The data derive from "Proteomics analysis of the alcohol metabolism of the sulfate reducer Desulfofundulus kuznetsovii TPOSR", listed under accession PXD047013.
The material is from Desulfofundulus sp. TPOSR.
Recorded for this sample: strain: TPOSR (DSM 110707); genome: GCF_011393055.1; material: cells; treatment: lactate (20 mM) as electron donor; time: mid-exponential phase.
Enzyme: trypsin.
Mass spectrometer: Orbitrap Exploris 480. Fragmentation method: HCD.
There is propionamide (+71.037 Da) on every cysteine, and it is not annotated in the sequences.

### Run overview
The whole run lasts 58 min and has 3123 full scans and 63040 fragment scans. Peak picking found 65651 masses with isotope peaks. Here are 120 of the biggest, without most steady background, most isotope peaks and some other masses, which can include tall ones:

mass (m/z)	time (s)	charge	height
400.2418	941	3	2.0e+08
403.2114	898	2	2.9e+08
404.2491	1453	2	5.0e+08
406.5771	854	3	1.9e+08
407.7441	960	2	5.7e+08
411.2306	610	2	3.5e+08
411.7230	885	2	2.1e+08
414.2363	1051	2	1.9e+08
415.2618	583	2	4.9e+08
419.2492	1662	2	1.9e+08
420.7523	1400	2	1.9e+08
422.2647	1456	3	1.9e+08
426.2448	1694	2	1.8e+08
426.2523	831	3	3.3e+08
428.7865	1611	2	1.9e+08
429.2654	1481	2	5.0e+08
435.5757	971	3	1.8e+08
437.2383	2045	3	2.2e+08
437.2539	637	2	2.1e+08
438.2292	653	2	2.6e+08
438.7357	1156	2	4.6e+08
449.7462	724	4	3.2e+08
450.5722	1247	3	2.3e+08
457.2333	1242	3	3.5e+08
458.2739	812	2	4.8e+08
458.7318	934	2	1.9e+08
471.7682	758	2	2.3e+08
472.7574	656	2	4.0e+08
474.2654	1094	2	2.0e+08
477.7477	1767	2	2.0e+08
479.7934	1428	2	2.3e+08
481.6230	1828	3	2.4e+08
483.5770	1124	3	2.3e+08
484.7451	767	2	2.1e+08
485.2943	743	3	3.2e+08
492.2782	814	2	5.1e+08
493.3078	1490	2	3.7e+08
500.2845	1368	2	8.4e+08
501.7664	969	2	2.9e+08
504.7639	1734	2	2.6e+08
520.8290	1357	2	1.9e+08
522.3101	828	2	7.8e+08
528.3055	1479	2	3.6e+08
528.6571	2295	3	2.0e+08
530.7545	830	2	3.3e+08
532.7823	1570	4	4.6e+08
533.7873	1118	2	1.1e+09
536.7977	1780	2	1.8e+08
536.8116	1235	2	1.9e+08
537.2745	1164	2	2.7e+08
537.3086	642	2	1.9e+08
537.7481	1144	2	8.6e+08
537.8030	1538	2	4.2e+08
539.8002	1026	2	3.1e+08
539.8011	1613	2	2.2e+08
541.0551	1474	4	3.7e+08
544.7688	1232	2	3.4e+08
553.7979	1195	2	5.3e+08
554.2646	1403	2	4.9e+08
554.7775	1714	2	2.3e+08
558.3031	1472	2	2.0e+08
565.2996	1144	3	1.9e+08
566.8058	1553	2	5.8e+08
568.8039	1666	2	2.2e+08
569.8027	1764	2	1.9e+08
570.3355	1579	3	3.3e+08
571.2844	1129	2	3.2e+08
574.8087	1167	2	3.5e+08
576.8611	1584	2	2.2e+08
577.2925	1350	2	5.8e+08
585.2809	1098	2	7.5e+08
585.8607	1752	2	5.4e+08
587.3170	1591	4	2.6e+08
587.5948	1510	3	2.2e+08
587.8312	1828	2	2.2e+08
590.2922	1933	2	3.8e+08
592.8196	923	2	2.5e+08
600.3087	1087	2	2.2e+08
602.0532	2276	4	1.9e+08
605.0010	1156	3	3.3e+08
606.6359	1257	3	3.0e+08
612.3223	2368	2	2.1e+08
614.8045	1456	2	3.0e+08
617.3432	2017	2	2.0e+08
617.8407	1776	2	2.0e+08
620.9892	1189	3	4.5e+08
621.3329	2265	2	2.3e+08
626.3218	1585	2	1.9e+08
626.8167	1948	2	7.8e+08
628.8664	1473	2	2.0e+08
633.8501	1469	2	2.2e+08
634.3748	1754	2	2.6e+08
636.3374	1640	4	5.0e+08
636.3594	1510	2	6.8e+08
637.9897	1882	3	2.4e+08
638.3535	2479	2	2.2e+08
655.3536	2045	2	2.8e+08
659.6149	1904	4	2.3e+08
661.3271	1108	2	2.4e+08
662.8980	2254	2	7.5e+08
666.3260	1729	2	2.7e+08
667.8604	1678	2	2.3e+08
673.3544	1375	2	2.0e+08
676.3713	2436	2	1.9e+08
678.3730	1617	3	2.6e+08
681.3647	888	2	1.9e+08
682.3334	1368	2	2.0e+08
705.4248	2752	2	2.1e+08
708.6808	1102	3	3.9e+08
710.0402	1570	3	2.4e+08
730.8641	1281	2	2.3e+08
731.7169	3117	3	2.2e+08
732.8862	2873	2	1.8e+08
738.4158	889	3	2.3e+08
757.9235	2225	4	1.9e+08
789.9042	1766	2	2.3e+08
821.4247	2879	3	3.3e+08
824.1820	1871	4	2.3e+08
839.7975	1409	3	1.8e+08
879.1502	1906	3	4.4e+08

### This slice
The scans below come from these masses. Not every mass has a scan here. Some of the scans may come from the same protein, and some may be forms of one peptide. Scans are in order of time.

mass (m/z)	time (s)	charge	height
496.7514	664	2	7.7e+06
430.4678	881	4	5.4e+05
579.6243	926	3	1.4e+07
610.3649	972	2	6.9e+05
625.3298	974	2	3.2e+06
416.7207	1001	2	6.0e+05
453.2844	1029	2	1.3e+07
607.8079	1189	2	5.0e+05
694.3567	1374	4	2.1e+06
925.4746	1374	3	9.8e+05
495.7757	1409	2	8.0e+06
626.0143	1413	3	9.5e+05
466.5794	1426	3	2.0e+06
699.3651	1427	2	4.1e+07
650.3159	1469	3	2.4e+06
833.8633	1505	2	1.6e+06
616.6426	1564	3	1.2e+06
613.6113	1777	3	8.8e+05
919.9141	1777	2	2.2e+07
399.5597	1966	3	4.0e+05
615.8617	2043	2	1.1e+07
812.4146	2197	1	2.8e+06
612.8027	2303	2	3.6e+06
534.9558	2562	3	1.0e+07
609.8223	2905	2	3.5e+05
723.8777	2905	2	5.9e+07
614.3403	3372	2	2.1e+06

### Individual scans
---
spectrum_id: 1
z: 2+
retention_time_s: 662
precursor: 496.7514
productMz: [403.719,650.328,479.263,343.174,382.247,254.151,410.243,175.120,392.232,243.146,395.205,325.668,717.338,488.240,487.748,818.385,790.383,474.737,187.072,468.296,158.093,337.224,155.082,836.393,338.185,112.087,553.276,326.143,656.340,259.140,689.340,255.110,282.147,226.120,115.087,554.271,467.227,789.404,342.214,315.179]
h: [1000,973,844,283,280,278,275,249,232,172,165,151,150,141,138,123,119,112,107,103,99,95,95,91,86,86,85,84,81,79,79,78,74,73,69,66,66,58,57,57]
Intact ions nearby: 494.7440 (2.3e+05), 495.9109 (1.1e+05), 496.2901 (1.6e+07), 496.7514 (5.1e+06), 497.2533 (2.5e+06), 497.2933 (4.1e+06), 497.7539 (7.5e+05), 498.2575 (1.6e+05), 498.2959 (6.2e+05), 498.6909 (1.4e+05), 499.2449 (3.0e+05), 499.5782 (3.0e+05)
Proposed sequence: ADRPGGYTR, probability 0.99
Protein: Large ribosomal subunit protein bL17 (rplQ, A0A1M6GAK4, Desulfofundulus thermosubterraneus)
Fragment assignments:
y1 +R: 175.120
y5: 553.276
y6 +P: 650.328
y6^2: 325.668
y7^2 +R: 403.719
b2 +AD: 187.072
b3 +R: 343.174
b6 +PGG: 554.271
b7 +Y: 717.338
b8 +T: 818.385
y1-NH3: 158.093
y2-NH3: 259.140
y7-NH3: 789.404
y7-NH3^2: 395.205
a3: 315.179
a7: 689.340
a8: 790.383
prec-H2O^2: 487.748
prec-NH3^2: 488.240
int(PG): 155.082
imm(R-NH3): 112.087

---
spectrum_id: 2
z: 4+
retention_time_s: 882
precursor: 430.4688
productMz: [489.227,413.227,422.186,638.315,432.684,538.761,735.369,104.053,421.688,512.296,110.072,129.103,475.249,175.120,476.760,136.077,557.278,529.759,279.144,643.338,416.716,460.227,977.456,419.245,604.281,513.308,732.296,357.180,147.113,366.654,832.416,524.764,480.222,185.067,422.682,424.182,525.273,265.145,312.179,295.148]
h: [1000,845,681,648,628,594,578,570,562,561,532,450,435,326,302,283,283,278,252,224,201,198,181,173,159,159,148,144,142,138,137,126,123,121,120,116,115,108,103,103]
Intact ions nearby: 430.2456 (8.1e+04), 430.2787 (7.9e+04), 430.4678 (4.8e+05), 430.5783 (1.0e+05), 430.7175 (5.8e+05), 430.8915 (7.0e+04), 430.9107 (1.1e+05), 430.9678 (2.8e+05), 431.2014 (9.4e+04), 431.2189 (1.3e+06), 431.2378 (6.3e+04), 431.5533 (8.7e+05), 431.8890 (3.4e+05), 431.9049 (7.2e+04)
Proposed sequence: HT(-18.01)DGDRAEIVMVTHR, probability 0.30 or HTD(-18.01)GDRAEIVMVTHR, probability 0.20 or HTDGD(-18.01)RAEIVMVTHR, probability 0.20 or HTDGDRAE(-18.01)IVMVTHR, probability 0.15
The site of the modification is ambiguous.
Protein: Homoserine dehydrogenase (SAMN02745219_03400, A0A1M6MCQ2, Desulfofundulus thermosubterraneus)
Fragment assignments, assuming the first:
y1 +R: 175.120
y2 +H: 312.179
y3 +T: 413.227
y4 +V: 512.296
y5 +M: 643.338
b8^2: 432.684
b9 +I: 977.456
b9^2: 489.227
b10^2 +V: 538.761
b11^2 +M: 604.281
y7-H2O^2: 419.245
b9-H2O^2: 480.222
b10-H2O^2: 529.759
imm(M): 104.053
imm(H): 110.072

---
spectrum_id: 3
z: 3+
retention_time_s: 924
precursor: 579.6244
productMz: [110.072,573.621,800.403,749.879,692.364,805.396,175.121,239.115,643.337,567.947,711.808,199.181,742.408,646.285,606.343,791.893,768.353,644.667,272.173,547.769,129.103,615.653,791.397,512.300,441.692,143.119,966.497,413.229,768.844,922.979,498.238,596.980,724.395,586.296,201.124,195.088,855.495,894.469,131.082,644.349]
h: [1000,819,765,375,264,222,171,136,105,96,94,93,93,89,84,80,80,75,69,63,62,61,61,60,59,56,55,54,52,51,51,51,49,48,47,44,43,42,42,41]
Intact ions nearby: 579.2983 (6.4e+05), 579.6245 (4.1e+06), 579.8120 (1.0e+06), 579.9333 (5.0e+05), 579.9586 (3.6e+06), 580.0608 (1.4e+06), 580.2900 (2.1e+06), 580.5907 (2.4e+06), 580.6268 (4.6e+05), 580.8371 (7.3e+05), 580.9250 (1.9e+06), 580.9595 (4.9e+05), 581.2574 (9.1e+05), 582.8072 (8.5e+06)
Proposed sequence: HTDGDRAEIVMVTHR, probability 0.99
Protein: Homoserine dehydrogenase (SAMN02745219_03400, A0A1M6MCQ2, Desulfofundulus thermosubterraneus)
Fragment assignments:
y1 +R: 175.121
y3 +TH: 413.229
y4 +V: 512.300
y5 +M: 643.337
y6 +V: 742.408
y7 +I: 855.495
y10^2 +RAE: 606.343
y12^2 +GD: 692.364
y13^2 +D: 749.879
y14^2 +T: 800.403
b2 +HT: 239.115
b8^2: 441.692
b9^2 +I: 498.238
b10^2 +V: 547.769
y6-H2O: 724.395
y14-H2O^2: 791.397
y14-NH3^2: 791.893
prec-H2O^3: 573.621
int(VT): 201.124
imm(H): 110.072

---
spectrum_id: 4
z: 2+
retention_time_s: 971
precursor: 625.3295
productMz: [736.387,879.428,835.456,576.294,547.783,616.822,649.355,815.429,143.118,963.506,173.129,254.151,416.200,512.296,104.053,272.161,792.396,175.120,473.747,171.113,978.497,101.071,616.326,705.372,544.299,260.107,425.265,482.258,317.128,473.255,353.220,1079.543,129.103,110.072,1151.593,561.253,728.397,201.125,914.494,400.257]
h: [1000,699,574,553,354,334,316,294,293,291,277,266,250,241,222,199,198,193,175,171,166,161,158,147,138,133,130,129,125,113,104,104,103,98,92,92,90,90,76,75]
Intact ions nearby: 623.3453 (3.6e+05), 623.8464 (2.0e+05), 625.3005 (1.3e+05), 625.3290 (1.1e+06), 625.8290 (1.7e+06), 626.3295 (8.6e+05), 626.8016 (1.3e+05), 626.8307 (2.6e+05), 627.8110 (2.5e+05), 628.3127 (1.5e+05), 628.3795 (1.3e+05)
Proposed sequence: GITVSSTM(+15.99)GPGVK, probability 0.99
Protein: Large ribosomal subunit protein uL1 (rplA, A0A1M6LZI2, Desulfofundulus thermosubterraneus)
Fragment assignments:
y4: 400.257
y8: 792.396
y9 +S: 879.428
y10 +V: 978.497
y11 +T: 1079.543
b2 +GI: 171.113
b3 +T: 272.161
y1-H2O: 129.103
y8-CH4SO: 728.397
y9-CH4SO: 815.429
y10-CH4SO: 914.494
b3-H2O: 254.151
b4-H2O: 353.220
a2: 143.118
prec-H2O^2: 616.326
prec-NH3^2: 616.822
imm(M): 104.053

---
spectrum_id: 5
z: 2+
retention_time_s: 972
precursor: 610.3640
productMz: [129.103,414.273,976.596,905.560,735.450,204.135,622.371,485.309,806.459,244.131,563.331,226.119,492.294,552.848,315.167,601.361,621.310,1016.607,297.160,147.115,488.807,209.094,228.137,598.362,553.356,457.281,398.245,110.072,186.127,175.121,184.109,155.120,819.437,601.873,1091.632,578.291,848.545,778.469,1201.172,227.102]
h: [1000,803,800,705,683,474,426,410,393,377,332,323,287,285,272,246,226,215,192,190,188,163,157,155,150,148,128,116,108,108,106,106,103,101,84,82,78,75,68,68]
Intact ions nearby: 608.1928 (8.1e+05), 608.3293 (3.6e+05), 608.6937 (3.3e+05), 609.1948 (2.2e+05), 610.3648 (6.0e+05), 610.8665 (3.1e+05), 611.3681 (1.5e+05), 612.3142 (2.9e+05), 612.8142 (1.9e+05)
Proposed sequence: DKAGIIHAPIGK, probability 0.99
Protein: Large ribosomal subunit protein uL1 (rplA, A0A1M6LZI2, Desulfofundulus thermosubterraneus)
Fragment assignments:
y1 +K: 147.115
y2 +G: 204.135
y4 +PI: 414.273
y5 +A: 485.309
y6 +H: 622.371
y7 +I: 735.450
y8 +I: 848.545
y9 +G: 905.560
y10 +A: 976.596
y10^2: 488.807
y11^2 +K: 552.848
b2 +DK: 244.131
b3 +A: 315.167
b6 +GII: 598.362
b8 +HA: 806.459
b10 +PI: 1016.607
y1-H2O: 129.103
y2-H2O: 186.127
b2-H2O: 226.119
b2-NH3: 227.102
b3-H2O: 297.160
prec-H2O^2: 601.361
imm(H): 110.072

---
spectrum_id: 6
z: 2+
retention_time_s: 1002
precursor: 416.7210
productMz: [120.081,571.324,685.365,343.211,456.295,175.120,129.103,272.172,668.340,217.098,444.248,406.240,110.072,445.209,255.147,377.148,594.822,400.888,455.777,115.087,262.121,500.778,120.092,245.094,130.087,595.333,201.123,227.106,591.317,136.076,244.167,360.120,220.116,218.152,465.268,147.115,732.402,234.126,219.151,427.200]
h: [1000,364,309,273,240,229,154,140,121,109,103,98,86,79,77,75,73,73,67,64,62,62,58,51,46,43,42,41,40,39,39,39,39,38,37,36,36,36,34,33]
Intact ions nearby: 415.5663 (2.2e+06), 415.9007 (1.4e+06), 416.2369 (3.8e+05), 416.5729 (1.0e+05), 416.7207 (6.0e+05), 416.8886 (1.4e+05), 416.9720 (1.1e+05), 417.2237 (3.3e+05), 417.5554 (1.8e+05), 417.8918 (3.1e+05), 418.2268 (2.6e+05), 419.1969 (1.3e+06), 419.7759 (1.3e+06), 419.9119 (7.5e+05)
Proposed sequence: FNDLAPR, probability 0.99
Protein: Large ribosomal subunit protein bL17 (rplQ, A0A1M6GAK4, Desulfofundulus thermosubterraneus)
Fragment assignments:
y1 +R: 175.120
y2 +P: 272.172
y3 +A: 343.211
y4 +L: 456.295
y5 +D: 571.324
y6 +N: 685.365
b2 +FN: 262.121
b3 +D: 377.148
y2-NH3: 255.147
y6-NH3: 668.340
b2-NH3: 245.094
b3-NH3: 360.120
a2: 234.126
imm(F): 120.081

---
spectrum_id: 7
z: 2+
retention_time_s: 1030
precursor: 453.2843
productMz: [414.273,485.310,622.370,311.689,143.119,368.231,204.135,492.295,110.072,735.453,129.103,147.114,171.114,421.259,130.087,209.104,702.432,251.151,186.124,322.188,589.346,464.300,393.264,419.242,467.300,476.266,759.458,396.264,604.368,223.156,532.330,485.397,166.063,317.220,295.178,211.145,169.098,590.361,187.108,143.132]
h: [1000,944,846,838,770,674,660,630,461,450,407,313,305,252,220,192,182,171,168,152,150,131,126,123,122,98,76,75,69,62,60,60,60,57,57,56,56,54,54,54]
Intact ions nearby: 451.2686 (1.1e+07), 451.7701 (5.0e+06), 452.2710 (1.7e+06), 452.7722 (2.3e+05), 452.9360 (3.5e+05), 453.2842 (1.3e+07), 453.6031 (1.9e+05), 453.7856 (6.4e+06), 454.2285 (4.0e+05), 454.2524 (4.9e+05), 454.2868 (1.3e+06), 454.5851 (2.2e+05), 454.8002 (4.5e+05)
Against scan 5, this peptide measures about 314.16 Da lighter. Recurring here: that scan's y1, y2, y4, y5, y6 and y7. Shifted by that mass: that scan's b8 to 492.295 (b5 here), b10 to 702.432 (b7 here).
Proposed sequence: GIIHAPIGK, probability 0.99
Protein: Large ribosomal subunit protein uL1 (rplA, A0A1M6LZI2, Desulfofundulus thermosubterraneus)
Fragment assignments:
y1 +K: 147.114
y2 +G: 204.135
y3 +I: 317.220
y4 +P: 414.273
y5 +A: 485.310
y6 +H: 622.370
y6^2: 311.689
y7 +I: 735.453
y7^2: 368.231
b2 +GI: 171.114
b4 +IH: 421.259
b5 +A: 492.295
b6 +P: 589.346
b6^2: 295.178
b7 +I: 702.432
b8 +G: 759.458
y1-H2O: 129.103
y1-NH3: 130.087
y2-H2O: 186.124
y2-NH3: 187.108
y4-H2O: 396.264
a2: 143.119
a4: 393.264
a5: 464.300
int(AP): 169.098
int(HA): 209.104
int(PI): 211.145
int(IH-CO): 223.156
int(IH): 251.151
int(IHA): 322.188
int(IHAP): 419.242
imm(H): 110.072

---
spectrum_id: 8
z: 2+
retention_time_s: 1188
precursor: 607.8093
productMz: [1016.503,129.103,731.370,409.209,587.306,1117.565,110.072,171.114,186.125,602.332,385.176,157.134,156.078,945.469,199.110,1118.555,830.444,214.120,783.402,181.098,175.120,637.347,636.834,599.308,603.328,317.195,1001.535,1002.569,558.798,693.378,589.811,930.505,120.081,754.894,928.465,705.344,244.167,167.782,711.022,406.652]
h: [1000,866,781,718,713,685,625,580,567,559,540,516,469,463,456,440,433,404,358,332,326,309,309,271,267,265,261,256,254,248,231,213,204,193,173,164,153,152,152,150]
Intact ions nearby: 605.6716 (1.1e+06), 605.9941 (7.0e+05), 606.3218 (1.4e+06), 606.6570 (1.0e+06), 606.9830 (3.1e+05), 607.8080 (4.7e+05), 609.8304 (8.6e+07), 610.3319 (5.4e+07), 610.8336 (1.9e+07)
Proposed sequence: PTADVEGLDAAR, probability 0.99
Protein: Homoserine dehydrogenase (SAMN02745219_03400, A0A1M6MCQ2, Desulfofundulus thermosubterraneus)
Fragment assignments:
y1 +R: 175.120
y3 +AA: 317.195
y6 +GLD: 602.332
y7 +E: 731.370
y8 +V: 830.444
y9 +D: 945.469
y10 +A: 1016.503
y11 +T: 1117.565
b2 +PT: 199.110
b4 +AD: 385.176
b8: 783.402
b2-H2O: 181.098
a2: 171.114
prec-NH3^2: 599.308

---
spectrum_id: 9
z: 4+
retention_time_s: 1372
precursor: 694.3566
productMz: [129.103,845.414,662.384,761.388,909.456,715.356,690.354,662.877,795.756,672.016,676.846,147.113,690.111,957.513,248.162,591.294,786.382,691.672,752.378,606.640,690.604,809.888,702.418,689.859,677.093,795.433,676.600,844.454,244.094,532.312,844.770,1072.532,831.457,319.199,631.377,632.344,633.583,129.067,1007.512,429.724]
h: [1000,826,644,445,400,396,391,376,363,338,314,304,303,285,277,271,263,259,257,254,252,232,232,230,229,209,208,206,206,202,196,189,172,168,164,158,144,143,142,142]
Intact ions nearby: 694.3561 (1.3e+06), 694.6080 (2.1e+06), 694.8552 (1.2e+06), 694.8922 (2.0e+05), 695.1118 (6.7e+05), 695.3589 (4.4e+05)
Proposed sequence: AGDFKIEPVKADDRNDATEAVNVATK, probability 0.99
Protein: Amino acid/amide ABC transporter substrate-binding protein, HAAT family (SAMN02745219_00937, A0A1M6DJ32, Desulfofundulus thermosubterraneus)
Fragment assignments:
y1 +K: 147.113
y2 +T: 248.162
y3 +A: 319.199
y5 +NV: 532.312
y6 +V: 631.377
y7 +A: 702.418
y8 +E: 831.457
y14^2: 752.378
y15^2 +D: 809.888
y16^2 +A: 845.414
y17^2 +K: 909.456
y17^3: 606.640
y19^2 +PV: 1007.512
y19^3: 672.016
y22^3 +KIE: 795.433
y23^3 +F: 844.454
y23^4: 633.583
y25^4 +GD: 676.600
b2 +AG: 129.067
b3 +D: 244.094
b6 +FKI: 632.344
b7 +E: 761.388
b8^2 +P: 429.724
b9 +V: 957.513
b16^3: 591.294
b19^3 +ATE: 691.672
b20^2 +A: 1072.532
b20^3: 715.356
b22^3 +VN: 786.382
y1-H2O: 129.103
prec-H2O^4: 689.859
y25^4 isotope: 676.846
y25^4 2nd isotope: 677.093
prec-H2O^4 isotope: 690.111

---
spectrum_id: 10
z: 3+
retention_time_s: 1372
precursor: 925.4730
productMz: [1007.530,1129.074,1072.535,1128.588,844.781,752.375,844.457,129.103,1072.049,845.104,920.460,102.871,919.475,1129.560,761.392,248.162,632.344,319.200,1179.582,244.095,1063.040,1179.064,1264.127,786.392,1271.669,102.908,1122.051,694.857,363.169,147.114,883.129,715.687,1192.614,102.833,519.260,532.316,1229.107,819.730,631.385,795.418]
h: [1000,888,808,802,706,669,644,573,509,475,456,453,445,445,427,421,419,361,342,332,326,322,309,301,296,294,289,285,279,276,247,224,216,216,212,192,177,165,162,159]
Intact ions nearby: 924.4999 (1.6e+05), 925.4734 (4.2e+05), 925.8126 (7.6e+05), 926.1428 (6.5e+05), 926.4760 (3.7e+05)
The same neutral mass as scan 9, at another charge and at about the same time. Shared peaks include scan 9's b20^2, y1, y2, y3, y5, y6, y14^2 and y19^2.
Proposed sequence: AGDFKIEPVKADDRNDATEAVNVATK, probability 0.99
Protein: Amino acid/amide ABC transporter substrate-binding protein, HAAT family (SAMN02745219_00937, A0A1M6DJ32, Desulfofundulus thermosubterraneus)
Fragment assignments:
y1 +K: 147.114
y2 +T: 248.162
y3 +A: 319.200
y5 +NV: 532.316
y6 +V: 631.385
y13^2: 694.857
y14^2 +D: 752.375
y19^2: 1007.530
y20^2 +E: 1072.049
y21^2 +I: 1128.588
y22^2 +K: 1192.614
b3 +AGD: 244.095
b5 +FK: 519.260
b6 +I: 632.344
b7 +E: 761.392
b12: 1271.669
b20^2: 1072.535
b21^2 +V: 1122.051
b22^2 +N: 1179.064
b24^2 +VA: 1264.127
y1-H2O: 129.103
y20-H2O^2: 1063.040
prec-H2O^3: 919.475

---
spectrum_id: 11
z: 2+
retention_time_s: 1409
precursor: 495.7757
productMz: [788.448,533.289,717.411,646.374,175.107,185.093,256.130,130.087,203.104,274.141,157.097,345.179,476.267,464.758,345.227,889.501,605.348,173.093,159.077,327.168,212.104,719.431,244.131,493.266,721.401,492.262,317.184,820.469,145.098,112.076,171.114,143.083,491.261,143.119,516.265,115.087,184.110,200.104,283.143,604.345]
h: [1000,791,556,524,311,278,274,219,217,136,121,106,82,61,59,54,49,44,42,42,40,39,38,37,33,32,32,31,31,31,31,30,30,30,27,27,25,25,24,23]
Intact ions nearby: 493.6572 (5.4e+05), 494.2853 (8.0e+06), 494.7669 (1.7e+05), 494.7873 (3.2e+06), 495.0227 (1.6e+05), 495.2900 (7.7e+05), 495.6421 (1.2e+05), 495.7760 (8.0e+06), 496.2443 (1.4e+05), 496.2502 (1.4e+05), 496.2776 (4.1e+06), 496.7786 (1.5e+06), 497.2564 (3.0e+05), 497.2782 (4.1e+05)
Proposed sequence: TTAALGMGLR, probability 0.99
Protein: Cob(I)alamin adenosyltransferase (SAMN02745219_02116, A0A1M6HV51, Desulfofundulus thermosubterraneus)
Fragment assignments:
y3 +GLR: 345.227
y4 +M: 476.267
y5 +G: 533.289
y6 +L: 646.374
y7 +A: 717.411
y8 +A: 788.448
y9 +T: 889.501
b2 +TT: 203.104
b3 +A: 274.141
b4 +A: 345.179
y5-NH3: 516.265
b2-H2O: 185.093
b3-H2O: 256.130
b4-H2O: 327.168
a2: 175.107
a4: 317.184
int(AA-CO): 115.087
int(AA): 143.083
int(LG-CO): 143.119
int(TA-CO): 145.098
int(LG): 171.114
int(TA): 173.093
int(TAA): 244.131

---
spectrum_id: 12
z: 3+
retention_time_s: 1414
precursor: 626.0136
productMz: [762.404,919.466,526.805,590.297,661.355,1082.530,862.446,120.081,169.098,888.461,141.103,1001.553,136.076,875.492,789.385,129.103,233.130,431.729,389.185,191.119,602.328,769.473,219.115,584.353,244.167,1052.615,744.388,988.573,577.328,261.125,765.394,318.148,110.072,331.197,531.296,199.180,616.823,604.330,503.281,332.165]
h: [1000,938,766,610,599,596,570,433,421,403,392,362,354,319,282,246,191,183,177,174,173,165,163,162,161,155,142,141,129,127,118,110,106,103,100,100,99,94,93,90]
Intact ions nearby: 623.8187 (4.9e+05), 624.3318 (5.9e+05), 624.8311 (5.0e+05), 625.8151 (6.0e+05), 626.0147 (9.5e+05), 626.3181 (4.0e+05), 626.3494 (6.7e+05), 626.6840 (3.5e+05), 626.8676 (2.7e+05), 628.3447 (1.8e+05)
Proposed sequence: FANDNKVVLITGTATSPK, probability 0.99
Protein: Amino acid/amide ABC transporter substrate-binding protein, HAAT family (SAMN02745219_00937, A0A1M6DJ32, Desulfofundulus thermosubterraneus)
Fragment assignments:
y2 +PK: 244.167
y3 +S: 331.197
y5 +AT: 503.281
y6 +T: 604.330
y7 +G: 661.355
y8 +T: 762.404
y9 +I: 875.492
y10 +L: 988.573
b2 +FA: 219.115
b7: 789.385
b8 +V: 888.461
b9 +L: 1001.553
y1-H2O: 129.103
y8-H2O: 744.388
a2: 191.119
imm(F): 120.081

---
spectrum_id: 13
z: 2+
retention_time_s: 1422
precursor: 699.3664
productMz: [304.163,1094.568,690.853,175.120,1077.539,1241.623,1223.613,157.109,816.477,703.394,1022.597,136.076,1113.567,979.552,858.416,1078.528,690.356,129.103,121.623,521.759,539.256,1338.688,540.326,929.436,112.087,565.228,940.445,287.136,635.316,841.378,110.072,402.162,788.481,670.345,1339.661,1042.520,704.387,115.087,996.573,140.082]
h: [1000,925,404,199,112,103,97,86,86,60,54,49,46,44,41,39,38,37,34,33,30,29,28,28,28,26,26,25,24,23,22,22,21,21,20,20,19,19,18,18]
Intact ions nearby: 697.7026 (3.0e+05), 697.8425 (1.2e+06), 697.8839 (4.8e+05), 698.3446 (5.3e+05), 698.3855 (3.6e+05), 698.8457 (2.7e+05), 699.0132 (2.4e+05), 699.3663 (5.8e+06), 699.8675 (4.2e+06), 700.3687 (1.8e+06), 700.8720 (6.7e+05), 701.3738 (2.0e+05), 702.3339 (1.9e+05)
Proposed sequence: RQALAYIYDER, probability 0.99
Protein: Large ribosomal subunit protein bL17 (rplQ, A0A1M6GAK4, Desulfofundulus thermosubterraneus)
Fragment assignments:
y1 +R: 175.120
y2 +E: 304.163
y6: 858.416
y7 +A: 929.436
y8 +L: 1042.520
y8^2: 521.759
y9 +A: 1113.567
y10 +Q: 1241.623
b5: 540.326
b6 +Y: 703.394
b7 +I: 816.477
b8 +Y: 979.552
b9 +D: 1094.568
b10 +E: 1223.613
y1-H2O: 157.109
y2-NH3: 287.136
y3-NH3: 402.162
y4-NH3: 565.228
y6-NH3: 841.378
b9-NH3: 1077.539
a7: 788.481
prec-H2O^2: 690.356
prec-NH3^2: 690.853
imm(R-NH3): 112.087
imm(Y): 136.076

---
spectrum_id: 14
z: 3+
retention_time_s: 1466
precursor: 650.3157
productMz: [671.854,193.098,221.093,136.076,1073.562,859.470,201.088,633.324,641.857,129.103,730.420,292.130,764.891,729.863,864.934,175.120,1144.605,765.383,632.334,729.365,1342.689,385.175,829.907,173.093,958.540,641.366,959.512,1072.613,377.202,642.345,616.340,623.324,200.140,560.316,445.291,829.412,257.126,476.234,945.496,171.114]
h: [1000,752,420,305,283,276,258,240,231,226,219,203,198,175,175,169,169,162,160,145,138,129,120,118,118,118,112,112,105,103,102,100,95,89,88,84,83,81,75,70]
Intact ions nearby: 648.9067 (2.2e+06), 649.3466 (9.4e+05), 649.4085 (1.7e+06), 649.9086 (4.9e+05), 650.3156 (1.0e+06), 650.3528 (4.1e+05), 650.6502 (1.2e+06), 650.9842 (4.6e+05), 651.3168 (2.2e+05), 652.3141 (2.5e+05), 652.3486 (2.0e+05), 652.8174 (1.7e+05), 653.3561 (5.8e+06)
Proposed sequence: GYAEADPTADVEGLDAARK, probability 0.99
Protein: Homoserine dehydrogenase (SAMN02745219_03400, A0A1M6MCQ2, Desulfofundulus thermosubterraneus)
Fragment assignments:
y4: 445.291
y5 +D: 560.316
y7 +GL: 730.420
y8 +E: 859.470
y9 +V: 958.540
y10 +D: 1073.562
y11 +A: 1144.605
y12^2 +T: 623.324
y13 +P: 1342.689
y13^2: 671.854
y14^2 +D: 729.365
y15^2 +A: 764.891
y16^2 +E: 829.412
y17^2 +A: 864.934
b2 +GY: 221.093
b3 +A: 292.130
y1-H2O: 129.103
a2: 193.098
int(GL): 171.114
int(TA): 173.093
int(AE): 201.088
int(ADPT): 385.175
imm(Y): 136.076
y14^2 isotope: 729.863
y16^2 isotope: 829.907

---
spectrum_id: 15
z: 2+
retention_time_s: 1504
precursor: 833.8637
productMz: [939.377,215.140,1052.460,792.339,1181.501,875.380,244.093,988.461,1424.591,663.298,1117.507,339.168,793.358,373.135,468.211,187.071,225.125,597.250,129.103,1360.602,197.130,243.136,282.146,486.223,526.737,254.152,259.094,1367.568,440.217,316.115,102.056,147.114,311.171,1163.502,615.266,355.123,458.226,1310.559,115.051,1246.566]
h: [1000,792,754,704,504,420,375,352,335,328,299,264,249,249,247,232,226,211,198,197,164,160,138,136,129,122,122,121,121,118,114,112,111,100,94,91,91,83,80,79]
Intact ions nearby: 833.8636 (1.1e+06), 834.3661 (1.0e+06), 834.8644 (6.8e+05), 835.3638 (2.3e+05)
Proposed sequence: ELGGEELMECIQCA, probability 0.90
Protein: CoB--CoM heterodisulfide reductase subunit C (SAMN02745219_00974, A0A1M6DMA6, Desulfofundulus thermosubterraneus)
Fragment assignments:
y7: 939.377
y8 +L: 1052.460
y9 +E: 1181.501
y10 +E: 1310.559
y11 +G: 1367.568
y12 +G: 1424.591
b2 +EL: 243.136
b5 +GGE: 486.223
b6 +E: 615.266
y9-H2O: 1163.502
b2-H2O: 225.125
b3-H2O: 282.146
b4-H2O: 339.168
b5-H2O: 468.211
b6-H2O: 597.250
a1: 102.056
a2: 215.140
a5: 458.226
int(GG): 115.051
int(GE): 187.071
int(GGE): 244.093
int(EE): 259.094
int(GEE): 316.115
int(GGEE): 373.135

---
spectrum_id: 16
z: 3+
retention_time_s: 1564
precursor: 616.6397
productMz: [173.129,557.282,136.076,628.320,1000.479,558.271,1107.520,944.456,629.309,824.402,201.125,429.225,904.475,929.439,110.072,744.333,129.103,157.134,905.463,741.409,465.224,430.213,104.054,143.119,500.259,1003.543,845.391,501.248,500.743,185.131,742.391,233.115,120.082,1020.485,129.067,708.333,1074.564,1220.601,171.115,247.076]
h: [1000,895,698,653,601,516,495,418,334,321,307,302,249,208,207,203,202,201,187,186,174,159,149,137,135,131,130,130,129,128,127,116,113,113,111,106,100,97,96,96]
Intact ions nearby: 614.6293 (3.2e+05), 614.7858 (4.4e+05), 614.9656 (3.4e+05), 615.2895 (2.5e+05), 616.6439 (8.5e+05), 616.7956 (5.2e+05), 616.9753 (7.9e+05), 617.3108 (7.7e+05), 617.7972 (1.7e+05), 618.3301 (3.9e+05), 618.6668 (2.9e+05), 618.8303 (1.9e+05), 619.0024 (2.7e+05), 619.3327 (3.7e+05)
Proposed sequence: SLYDTGHAVYLAGAGNT(-18.01)R, probability 0.85
Protein: CoB--CoM heterodisulfide reductase subunit C (SAMN02745219_00974, A0A1M6DMA6, Desulfofundulus thermosubterraneus)
Fragment assignments:
y4: 429.225
y5 +A: 500.259
y6 +G: 557.282
y7 +A: 628.320
y8 +L: 741.409
y9 +Y: 904.475
y10 +V: 1003.543
y11 +A: 1074.564
y16^2: 824.402
b2 +SL: 201.125
b8: 845.391
b9 +V: 944.456
b10 +Y: 1107.520
b11 +L: 1220.601
a2: 173.129
int(AG): 129.067
int(AV-CO): 143.119
int(LA-CO): 157.134
int(AV): 171.115
int(LA): 185.131
imm(H): 110.072
imm(Y): 136.076

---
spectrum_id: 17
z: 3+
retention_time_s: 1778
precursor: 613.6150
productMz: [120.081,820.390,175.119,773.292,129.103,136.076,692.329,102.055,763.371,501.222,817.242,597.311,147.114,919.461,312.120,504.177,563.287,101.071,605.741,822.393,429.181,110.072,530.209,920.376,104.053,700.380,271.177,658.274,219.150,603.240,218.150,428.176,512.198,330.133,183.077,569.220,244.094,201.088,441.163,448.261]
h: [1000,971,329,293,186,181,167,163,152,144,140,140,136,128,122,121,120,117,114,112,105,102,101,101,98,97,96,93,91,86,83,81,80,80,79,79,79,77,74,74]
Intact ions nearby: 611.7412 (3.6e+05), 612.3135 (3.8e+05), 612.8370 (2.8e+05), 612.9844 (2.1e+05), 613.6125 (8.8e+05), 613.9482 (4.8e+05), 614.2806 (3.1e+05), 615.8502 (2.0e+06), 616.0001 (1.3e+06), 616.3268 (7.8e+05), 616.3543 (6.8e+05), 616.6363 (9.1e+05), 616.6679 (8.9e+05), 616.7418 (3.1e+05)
Proposed sequence: EAEEAGADFVGAEDMVAK, probability 0.99
Protein: Large ribosomal subunit protein uL1 (rplA, A0A1M6LZI2, Desulfofundulus thermosubterraneus)
Fragment assignments:
y1 +K: 147.114
y2 +A: 218.150
y4 +MV: 448.261
y5 +D: 563.287
y6 +E: 692.329
y7 +A: 763.371
y8 +G: 820.390
y9 +V: 919.461
b2 +EA: 201.088
b3 +E: 330.133
b5 +EA: 530.209
b7 +GA: 658.274
b8 +D: 773.292
b9 +F: 920.376
y1-H2O: 129.103
b2-H2O: 183.077
b3-H2O: 312.120
b4-H2O: 441.163
b5-H2O: 512.198
b6-H2O: 569.220
a1: 102.055
int(GAD): 244.094
imm(M): 104.053
imm(F): 120.081

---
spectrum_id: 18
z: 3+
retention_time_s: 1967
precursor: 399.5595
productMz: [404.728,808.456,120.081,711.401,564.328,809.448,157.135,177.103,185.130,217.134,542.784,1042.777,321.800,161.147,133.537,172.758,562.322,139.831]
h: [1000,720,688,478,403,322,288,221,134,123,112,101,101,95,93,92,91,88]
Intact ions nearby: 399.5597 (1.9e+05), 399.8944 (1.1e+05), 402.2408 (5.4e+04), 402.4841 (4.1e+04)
Proposed sequence: LAGFPFFNKR, probability 0.90
Protein: CoB--CoM heterodisulfide reductase subunit C (SAMN02745219_00974, A0A1M6DMA6, Desulfofundulus thermosubterraneus)
Fragment assignments:
y4: 564.328
y5 +F: 711.401
y6 +P: 808.456
y6^2: 404.728
b2 +LA: 185.130
a2: 157.135
imm(F): 120.081

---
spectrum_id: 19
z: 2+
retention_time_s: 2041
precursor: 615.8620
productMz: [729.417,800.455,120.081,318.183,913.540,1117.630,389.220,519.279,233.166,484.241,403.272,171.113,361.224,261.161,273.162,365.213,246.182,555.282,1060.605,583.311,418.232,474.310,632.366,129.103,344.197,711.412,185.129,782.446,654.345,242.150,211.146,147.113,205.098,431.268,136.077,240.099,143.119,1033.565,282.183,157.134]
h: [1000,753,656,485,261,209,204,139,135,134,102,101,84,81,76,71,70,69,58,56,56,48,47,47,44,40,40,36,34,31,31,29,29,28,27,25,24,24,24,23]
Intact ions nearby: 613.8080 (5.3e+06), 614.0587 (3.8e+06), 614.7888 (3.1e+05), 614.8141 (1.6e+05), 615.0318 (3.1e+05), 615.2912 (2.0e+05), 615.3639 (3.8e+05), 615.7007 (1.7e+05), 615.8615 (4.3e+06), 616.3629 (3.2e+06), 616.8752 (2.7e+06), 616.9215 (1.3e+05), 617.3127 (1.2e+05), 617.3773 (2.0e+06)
Proposed sequence: IGFIAPLTGDVK, probability 0.99
Protein: Amino acid/amide ABC transporter substrate-binding protein, HAAT family (SAMN02745219_00937, A0A1M6DJ32, Desulfofundulus thermosubterraneus)
Fragment assignments:
y1 +K: 147.113
y2 +V: 246.182
y4 +GD: 418.232
y5 +T: 519.279
y6 +L: 632.366
y7 +P: 729.417
y7^2: 365.213
y8 +A: 800.455
y9 +I: 913.540
y10 +F: 1060.605
y11 +G: 1117.630
b2 +IG: 171.113
b3 +F: 318.183
b4 +I: 431.268
y1-H2O: 129.103
y7-H2O: 711.412
y8-H2O: 782.446
a2: 143.119
a4: 403.272
int(IA-CO): 157.134
int(IA): 185.129
int(GF): 205.098
int(PL): 211.146
int(FI-CO): 233.166
int(FI): 261.161
int(IAP): 282.183
int(GFIA): 389.220
int(PLTGD): 484.241
int(PLTGDV): 583.311
imm(F): 120.081

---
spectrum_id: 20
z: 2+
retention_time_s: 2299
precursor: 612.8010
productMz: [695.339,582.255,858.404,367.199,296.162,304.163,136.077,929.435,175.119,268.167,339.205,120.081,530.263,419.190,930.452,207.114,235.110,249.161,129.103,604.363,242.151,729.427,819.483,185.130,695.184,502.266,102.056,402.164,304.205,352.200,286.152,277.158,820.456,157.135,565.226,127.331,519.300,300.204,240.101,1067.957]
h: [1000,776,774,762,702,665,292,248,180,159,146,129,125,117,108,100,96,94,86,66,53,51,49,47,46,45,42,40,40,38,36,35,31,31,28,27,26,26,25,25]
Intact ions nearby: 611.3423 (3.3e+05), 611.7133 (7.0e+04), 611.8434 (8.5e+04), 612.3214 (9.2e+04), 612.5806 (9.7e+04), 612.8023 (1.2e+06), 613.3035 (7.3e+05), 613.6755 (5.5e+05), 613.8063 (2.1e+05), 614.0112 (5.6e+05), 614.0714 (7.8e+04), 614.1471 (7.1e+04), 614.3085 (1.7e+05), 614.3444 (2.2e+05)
Relative to scan 13, this peptide measures about 173.13 Da lighter. The peaks in common include that scan's y1, y2, y6 and y7. Shifted by that mass: scan 13's b5 to 367.199 (b4 here), b6 to 530.263 (b5 here).
Proposed sequence: (-17.03)-QALAYIYDER, probability 0.99
Protein: Large ribosomal subunit protein bL17 (rplQ, A0A1M6GAK4, Desulfofundulus thermosubterraneus)
Fragment assignments:
y1 +R: 175.119
y2 +E: 304.163
y3 +D: 419.190
y4 +Y: 582.255
y5 +I: 695.339
y6 +Y: 858.404
y7 +A: 929.435
b3 +(-17.03)-QAL: 296.162
b4 +A: 367.199
b5 +Y: 530.263
y2-H2O: 286.152
y3-NH3: 402.164
y4-NH3: 565.226
a3: 268.167
a4: 339.205
a5: 502.266
int(AL-CO): 157.135
int(AL): 185.130
int(AY-CO): 207.114
int(AY): 235.110
int(YI-CO): 249.161
int(YI): 277.158
imm(E): 102.056
imm(Y): 136.077

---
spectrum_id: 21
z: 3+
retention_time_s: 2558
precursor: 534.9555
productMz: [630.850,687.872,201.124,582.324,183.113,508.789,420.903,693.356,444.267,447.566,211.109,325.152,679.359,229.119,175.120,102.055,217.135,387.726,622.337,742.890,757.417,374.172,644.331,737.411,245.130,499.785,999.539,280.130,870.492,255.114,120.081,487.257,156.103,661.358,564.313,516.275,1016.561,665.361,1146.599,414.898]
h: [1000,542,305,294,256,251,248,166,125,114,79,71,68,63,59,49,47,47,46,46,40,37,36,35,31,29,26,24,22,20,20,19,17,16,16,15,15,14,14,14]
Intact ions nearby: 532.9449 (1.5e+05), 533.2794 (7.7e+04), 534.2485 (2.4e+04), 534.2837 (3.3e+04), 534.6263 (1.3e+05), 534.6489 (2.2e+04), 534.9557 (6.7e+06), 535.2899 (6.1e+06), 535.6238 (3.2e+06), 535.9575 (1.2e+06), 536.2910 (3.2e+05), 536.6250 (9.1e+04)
Proposed sequence: EVNPFEIIQAMRR, probability 0.99
Protein: CoB--CoM heterodisulfide reductase subunit C (SAMN02745219_00974, A0A1M6DMA6, Desulfofundulus thermosubterraneus)
Fragment assignments:
y1 +R: 175.120
y5: 661.358
y6^2 +I: 387.726
y7^2 +I: 444.267
y8 +E: 1016.561
y8^2: 508.789
y9^2 +F: 582.324
y10^2 +P: 630.850
y10^3: 420.903
y11^2 +N: 687.872
y12^2 +V: 737.411
b2 +EV: 229.119
y4-NH3: 516.275
y5-NH3: 644.331
y6-NH3: 757.417
y8-NH3: 999.539
y8-H2O^2: 499.785
y10-NH3^2: 622.337
y11-NH3^2: 679.359
b2-H2O: 211.109
b3-H2O: 325.152
a1: 102.055
a2: 201.124
int(PF-CO): 217.135
int(PF): 245.130
int(PFE): 374.172
int(PFEI): 487.257
imm(F): 120.081

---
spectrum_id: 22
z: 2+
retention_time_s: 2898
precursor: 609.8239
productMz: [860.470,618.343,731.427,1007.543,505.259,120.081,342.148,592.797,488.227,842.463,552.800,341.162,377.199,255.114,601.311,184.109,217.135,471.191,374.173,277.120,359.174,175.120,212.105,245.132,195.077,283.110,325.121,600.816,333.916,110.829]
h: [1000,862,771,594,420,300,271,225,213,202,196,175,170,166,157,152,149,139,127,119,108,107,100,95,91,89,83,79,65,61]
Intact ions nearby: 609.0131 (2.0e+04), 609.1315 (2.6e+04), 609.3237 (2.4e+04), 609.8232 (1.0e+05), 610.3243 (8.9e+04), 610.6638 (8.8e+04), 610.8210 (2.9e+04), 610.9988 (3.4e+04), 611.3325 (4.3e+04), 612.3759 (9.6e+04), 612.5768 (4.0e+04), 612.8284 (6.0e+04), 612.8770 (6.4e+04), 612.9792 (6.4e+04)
Proposed sequence: NPFEIIQAMR, probability 0.99
Protein: CoB--CoM heterodisulfide reductase subunit C (SAMN02745219_00974, A0A1M6DMA6, Desulfofundulus thermosubterraneus)
Fragment assignments:
y1 +R: 175.120
y3 +AM: 377.199
y4 +Q: 505.259
y5 +I: 618.343
y6 +I: 731.427
y7 +E: 860.470
y8 +F: 1007.543
y9^2 +P: 552.800
b2 +NP: 212.105
b3 +F: 359.174
y4-NH3: 488.227
y7-H2O: 842.463
b2-NH3: 195.077
b3-H2O: 341.162
b3-NH3: 342.148
b4-NH3: 471.191
a2: 184.109
prec-H2O^2: 600.816
prec-NH3^2: 601.311
int(PF-CO): 217.135
int(PF): 245.132
int(FE): 277.120
int(PFE): 374.173
imm(F): 120.081

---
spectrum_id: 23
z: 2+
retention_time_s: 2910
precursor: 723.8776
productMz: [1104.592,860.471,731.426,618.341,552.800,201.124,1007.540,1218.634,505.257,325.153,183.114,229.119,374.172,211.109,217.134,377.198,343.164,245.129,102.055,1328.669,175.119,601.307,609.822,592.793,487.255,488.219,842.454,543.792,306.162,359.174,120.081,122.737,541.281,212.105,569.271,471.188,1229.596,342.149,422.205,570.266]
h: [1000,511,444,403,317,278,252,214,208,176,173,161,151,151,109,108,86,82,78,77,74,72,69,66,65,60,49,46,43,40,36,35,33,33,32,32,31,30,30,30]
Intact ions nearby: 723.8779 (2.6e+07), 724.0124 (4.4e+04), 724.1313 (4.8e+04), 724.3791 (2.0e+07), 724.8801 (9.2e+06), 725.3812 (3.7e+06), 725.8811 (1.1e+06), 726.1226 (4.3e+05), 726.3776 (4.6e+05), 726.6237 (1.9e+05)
Against scan 21, this peptide measures about 156.10 Da lighter. Recurring here: scan 21's b2 and y1. Moved by the same mass, divided by the ion's charge: that scan's y5 to 505.257 (y4 here), y8 to 860.471 (y7 here), y10^2 to 552.800 (y9^2 here), y11^2 to 609.822 (y10^2 here).
Proposed sequence: EVNPFEIIQAMR, probability 0.99
Protein: CoB--CoM heterodisulfide reductase subunit C (SAMN02745219_00974, A0A1M6DMA6, Desulfofundulus thermosubterraneus)
Fragment assignments:
y1 +R: 175.119
y2 +M: 306.162
y3 +A: 377.198
y4 +Q: 505.257
y5 +I: 618.341
y6 +I: 731.426
y7 +E: 860.471
y8 +F: 1007.540
y9 +P: 1104.592
y9^2: 552.800
y10 +N: 1218.634
y10^2: 609.822
b2 +EV: 229.119
b3 +N: 343.164
y7-H2O: 842.454
y9-H2O^2: 543.792
b2-H2O: 211.109
b3-H2O: 325.153
b4-H2O: 422.205
b5-H2O: 569.271
a1: 102.055
a2: 201.124
int(NP): 212.105
int(PF-CO): 217.134
int(PF): 245.129
int(NPF): 359.174
int(PFE): 374.172
int(PFEI): 487.255
int(NPFE): 488.219
imm(F): 120.081

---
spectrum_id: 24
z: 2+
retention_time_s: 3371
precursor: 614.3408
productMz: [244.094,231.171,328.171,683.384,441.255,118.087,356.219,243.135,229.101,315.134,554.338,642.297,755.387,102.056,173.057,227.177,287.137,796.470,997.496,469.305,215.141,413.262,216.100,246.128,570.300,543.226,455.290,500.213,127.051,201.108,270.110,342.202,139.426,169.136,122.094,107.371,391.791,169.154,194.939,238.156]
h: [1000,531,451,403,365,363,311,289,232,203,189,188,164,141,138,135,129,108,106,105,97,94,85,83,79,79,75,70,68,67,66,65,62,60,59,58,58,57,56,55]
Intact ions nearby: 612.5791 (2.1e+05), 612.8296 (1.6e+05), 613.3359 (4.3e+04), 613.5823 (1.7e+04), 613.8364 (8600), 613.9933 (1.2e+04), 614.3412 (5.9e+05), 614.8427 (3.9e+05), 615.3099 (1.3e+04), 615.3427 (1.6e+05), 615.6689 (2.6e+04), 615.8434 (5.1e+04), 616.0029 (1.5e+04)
Proposed sequence: GDAAPMVILELV, probability 0.99
Protein: Large ribosomal subunit protein bL17 (rplQ, A0A1M6GAK4, Desulfofundulus thermosubterraneus)
Fragment assignments:
y1 +V: 118.087
y2 +L: 231.171
b2 +GD: 173.057
b3 +A: 244.094
b4 +A: 315.134
b6 +PM: 543.226
b7 +V: 642.297
b8 +I: 755.387
b10 +LE: 997.496
y3-H2O: 342.202
y4-H2O: 455.290
a3: 216.100
a4: 287.137
int(PM-CO): 201.108
int(LE-CO): 215.141
int(IL): 227.177
int(PM): 229.101
int(LE): 243.135
int(PMV): 328.171
int(ILE): 356.219
int(PMVI): 441.255
int(ILEL): 469.305
int(PMVIL): 554.338
int(PMVILE): 683.384
imm(E): 102.056

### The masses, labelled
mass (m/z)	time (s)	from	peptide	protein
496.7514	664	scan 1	ADRPGGYTR	rplQ
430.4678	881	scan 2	HT(-18.01)DGDRAEIVMVTHR (site uncertain)	Homoserine dehydrogenase (A0A1M6MCQ2)
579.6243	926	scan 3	HTDGDRAEIVMVTHR	Homoserine dehydrogenase (A0A1M6MCQ2)
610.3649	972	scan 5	DKAGIIHAPIGK	rplA
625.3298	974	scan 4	GITVSSTM(+15.99)GPGVK	rplA
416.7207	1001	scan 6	FNDLAPR	rplQ
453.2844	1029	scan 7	GIIHAPIGK	rplA
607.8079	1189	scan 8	PTADVEGLDAAR	Homoserine dehydrogenase (A0A1M6MCQ2)
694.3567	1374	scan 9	AGDFKIEPVKADDRNDATEAVNVATK	Amino acid/amide ABC transporter substrate-binding protein, HAAT family (A0A1M6DJ32)
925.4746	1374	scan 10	AGDFKIEPVKADDRNDATEAVNVATK	Amino acid/amide ABC transporter substrate-binding protein, HAAT family (A0A1M6DJ32)
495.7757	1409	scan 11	TTAALGMGLR	Cob(I)alamin adenosyltransferase (A0A1M6HV51)
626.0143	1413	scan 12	FANDNKVVLITGTATSPK	Amino acid/amide ABC transporter substrate-binding protein, HAAT family (A0A1M6DJ32)
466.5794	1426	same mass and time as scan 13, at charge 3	RQALAYIYDER	rplQ
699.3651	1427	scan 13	RQALAYIYDER	rplQ
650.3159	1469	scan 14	GYAEADPTADVEGLDAARK	Homoserine dehydrogenase (A0A1M6MCQ2)
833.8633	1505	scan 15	ELGGEELMECIQCA	CoB--CoM heterodisulfide reductase subunit C (A0A1M6DMA6)
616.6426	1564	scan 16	SLYDTGHAVYLAGAGNT(-18.01)R	CoB--CoM heterodisulfide reductase subunit C (A0A1M6DMA6)
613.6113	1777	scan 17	EAEEAGADFVGAEDMVAK	rplA
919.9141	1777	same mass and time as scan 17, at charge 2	EAEEAGADFVGAEDMVAK	rplA
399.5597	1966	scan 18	LAGFPFFNKR	CoB--CoM heterodisulfide reductase subunit C (A0A1M6DMA6)
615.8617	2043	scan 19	IGFIAPLTGDVK	Amino acid/amide ABC transporter substrate-binding protein, HAAT family (A0A1M6DJ32)
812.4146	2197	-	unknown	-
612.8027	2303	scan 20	(-17.03)-QALAYIYDER	rplQ
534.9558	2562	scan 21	EVNPFEIIQAMRR	CoB--CoM heterodisulfide reductase subunit C (A0A1M6DMA6)
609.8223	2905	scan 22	NPFEIIQAMR	CoB--CoM heterodisulfide reductase subunit C (A0A1M6DMA6)
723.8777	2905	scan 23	EVNPFEIIQAMR	CoB--CoM heterodisulfide reductase subunit C (A0A1M6DMA6)
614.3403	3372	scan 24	GDAAPMVILELV	rplQ

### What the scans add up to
- Scans 1, 6, 13, 20 and 24: 5 peptides of Large ribosomal subunit protein bL17 (rplQ, A0A1M6GAK4, Desulfofundulus thermosubterraneus). These scans cover residues 60-70, 76-82, 84-92 and 101-112 of its 112 residues.
- Scans 2, 3, 8 and 14: 3 peptides of Homoserine dehydrogenase (SAMN02745219_03400, A0A1M6MCQ2, Desulfofundulus thermosubterraneus). These scans cover residues 188-206 and 384-398 of its 429 residues.
- Scans 4, 5, 7 and 17: 4 peptides of Large ribosomal subunit protein uL1 (rplA, A0A1M6LZI2, Desulfofundulus thermosubterraneus). These scans cover residues 86-103, 167-178 and 212-224 of its 232 residues.
- Scans 9, 10, 12 and 19: 3 peptides of Amino acid/amide ABC transporter substrate-binding protein, HAAT family (SAMN02745219_00937, A0A1M6DJ32, Desulfofundulus thermosubterraneus). These scans cover residues 42-53, 74-99 and 124-141 of its 389 residues.
- Scans 15, 16, 18, 21, 22 and 23: 6 peptides of CoB--CoM heterodisulfide reductase subunit C (SAMN02745219_00974, A0A1M6DMA6, Desulfofundulus thermosubterraneus). These scans cover residues 26-39, 49-58, 93-105 and 123-140 of its 184 residues.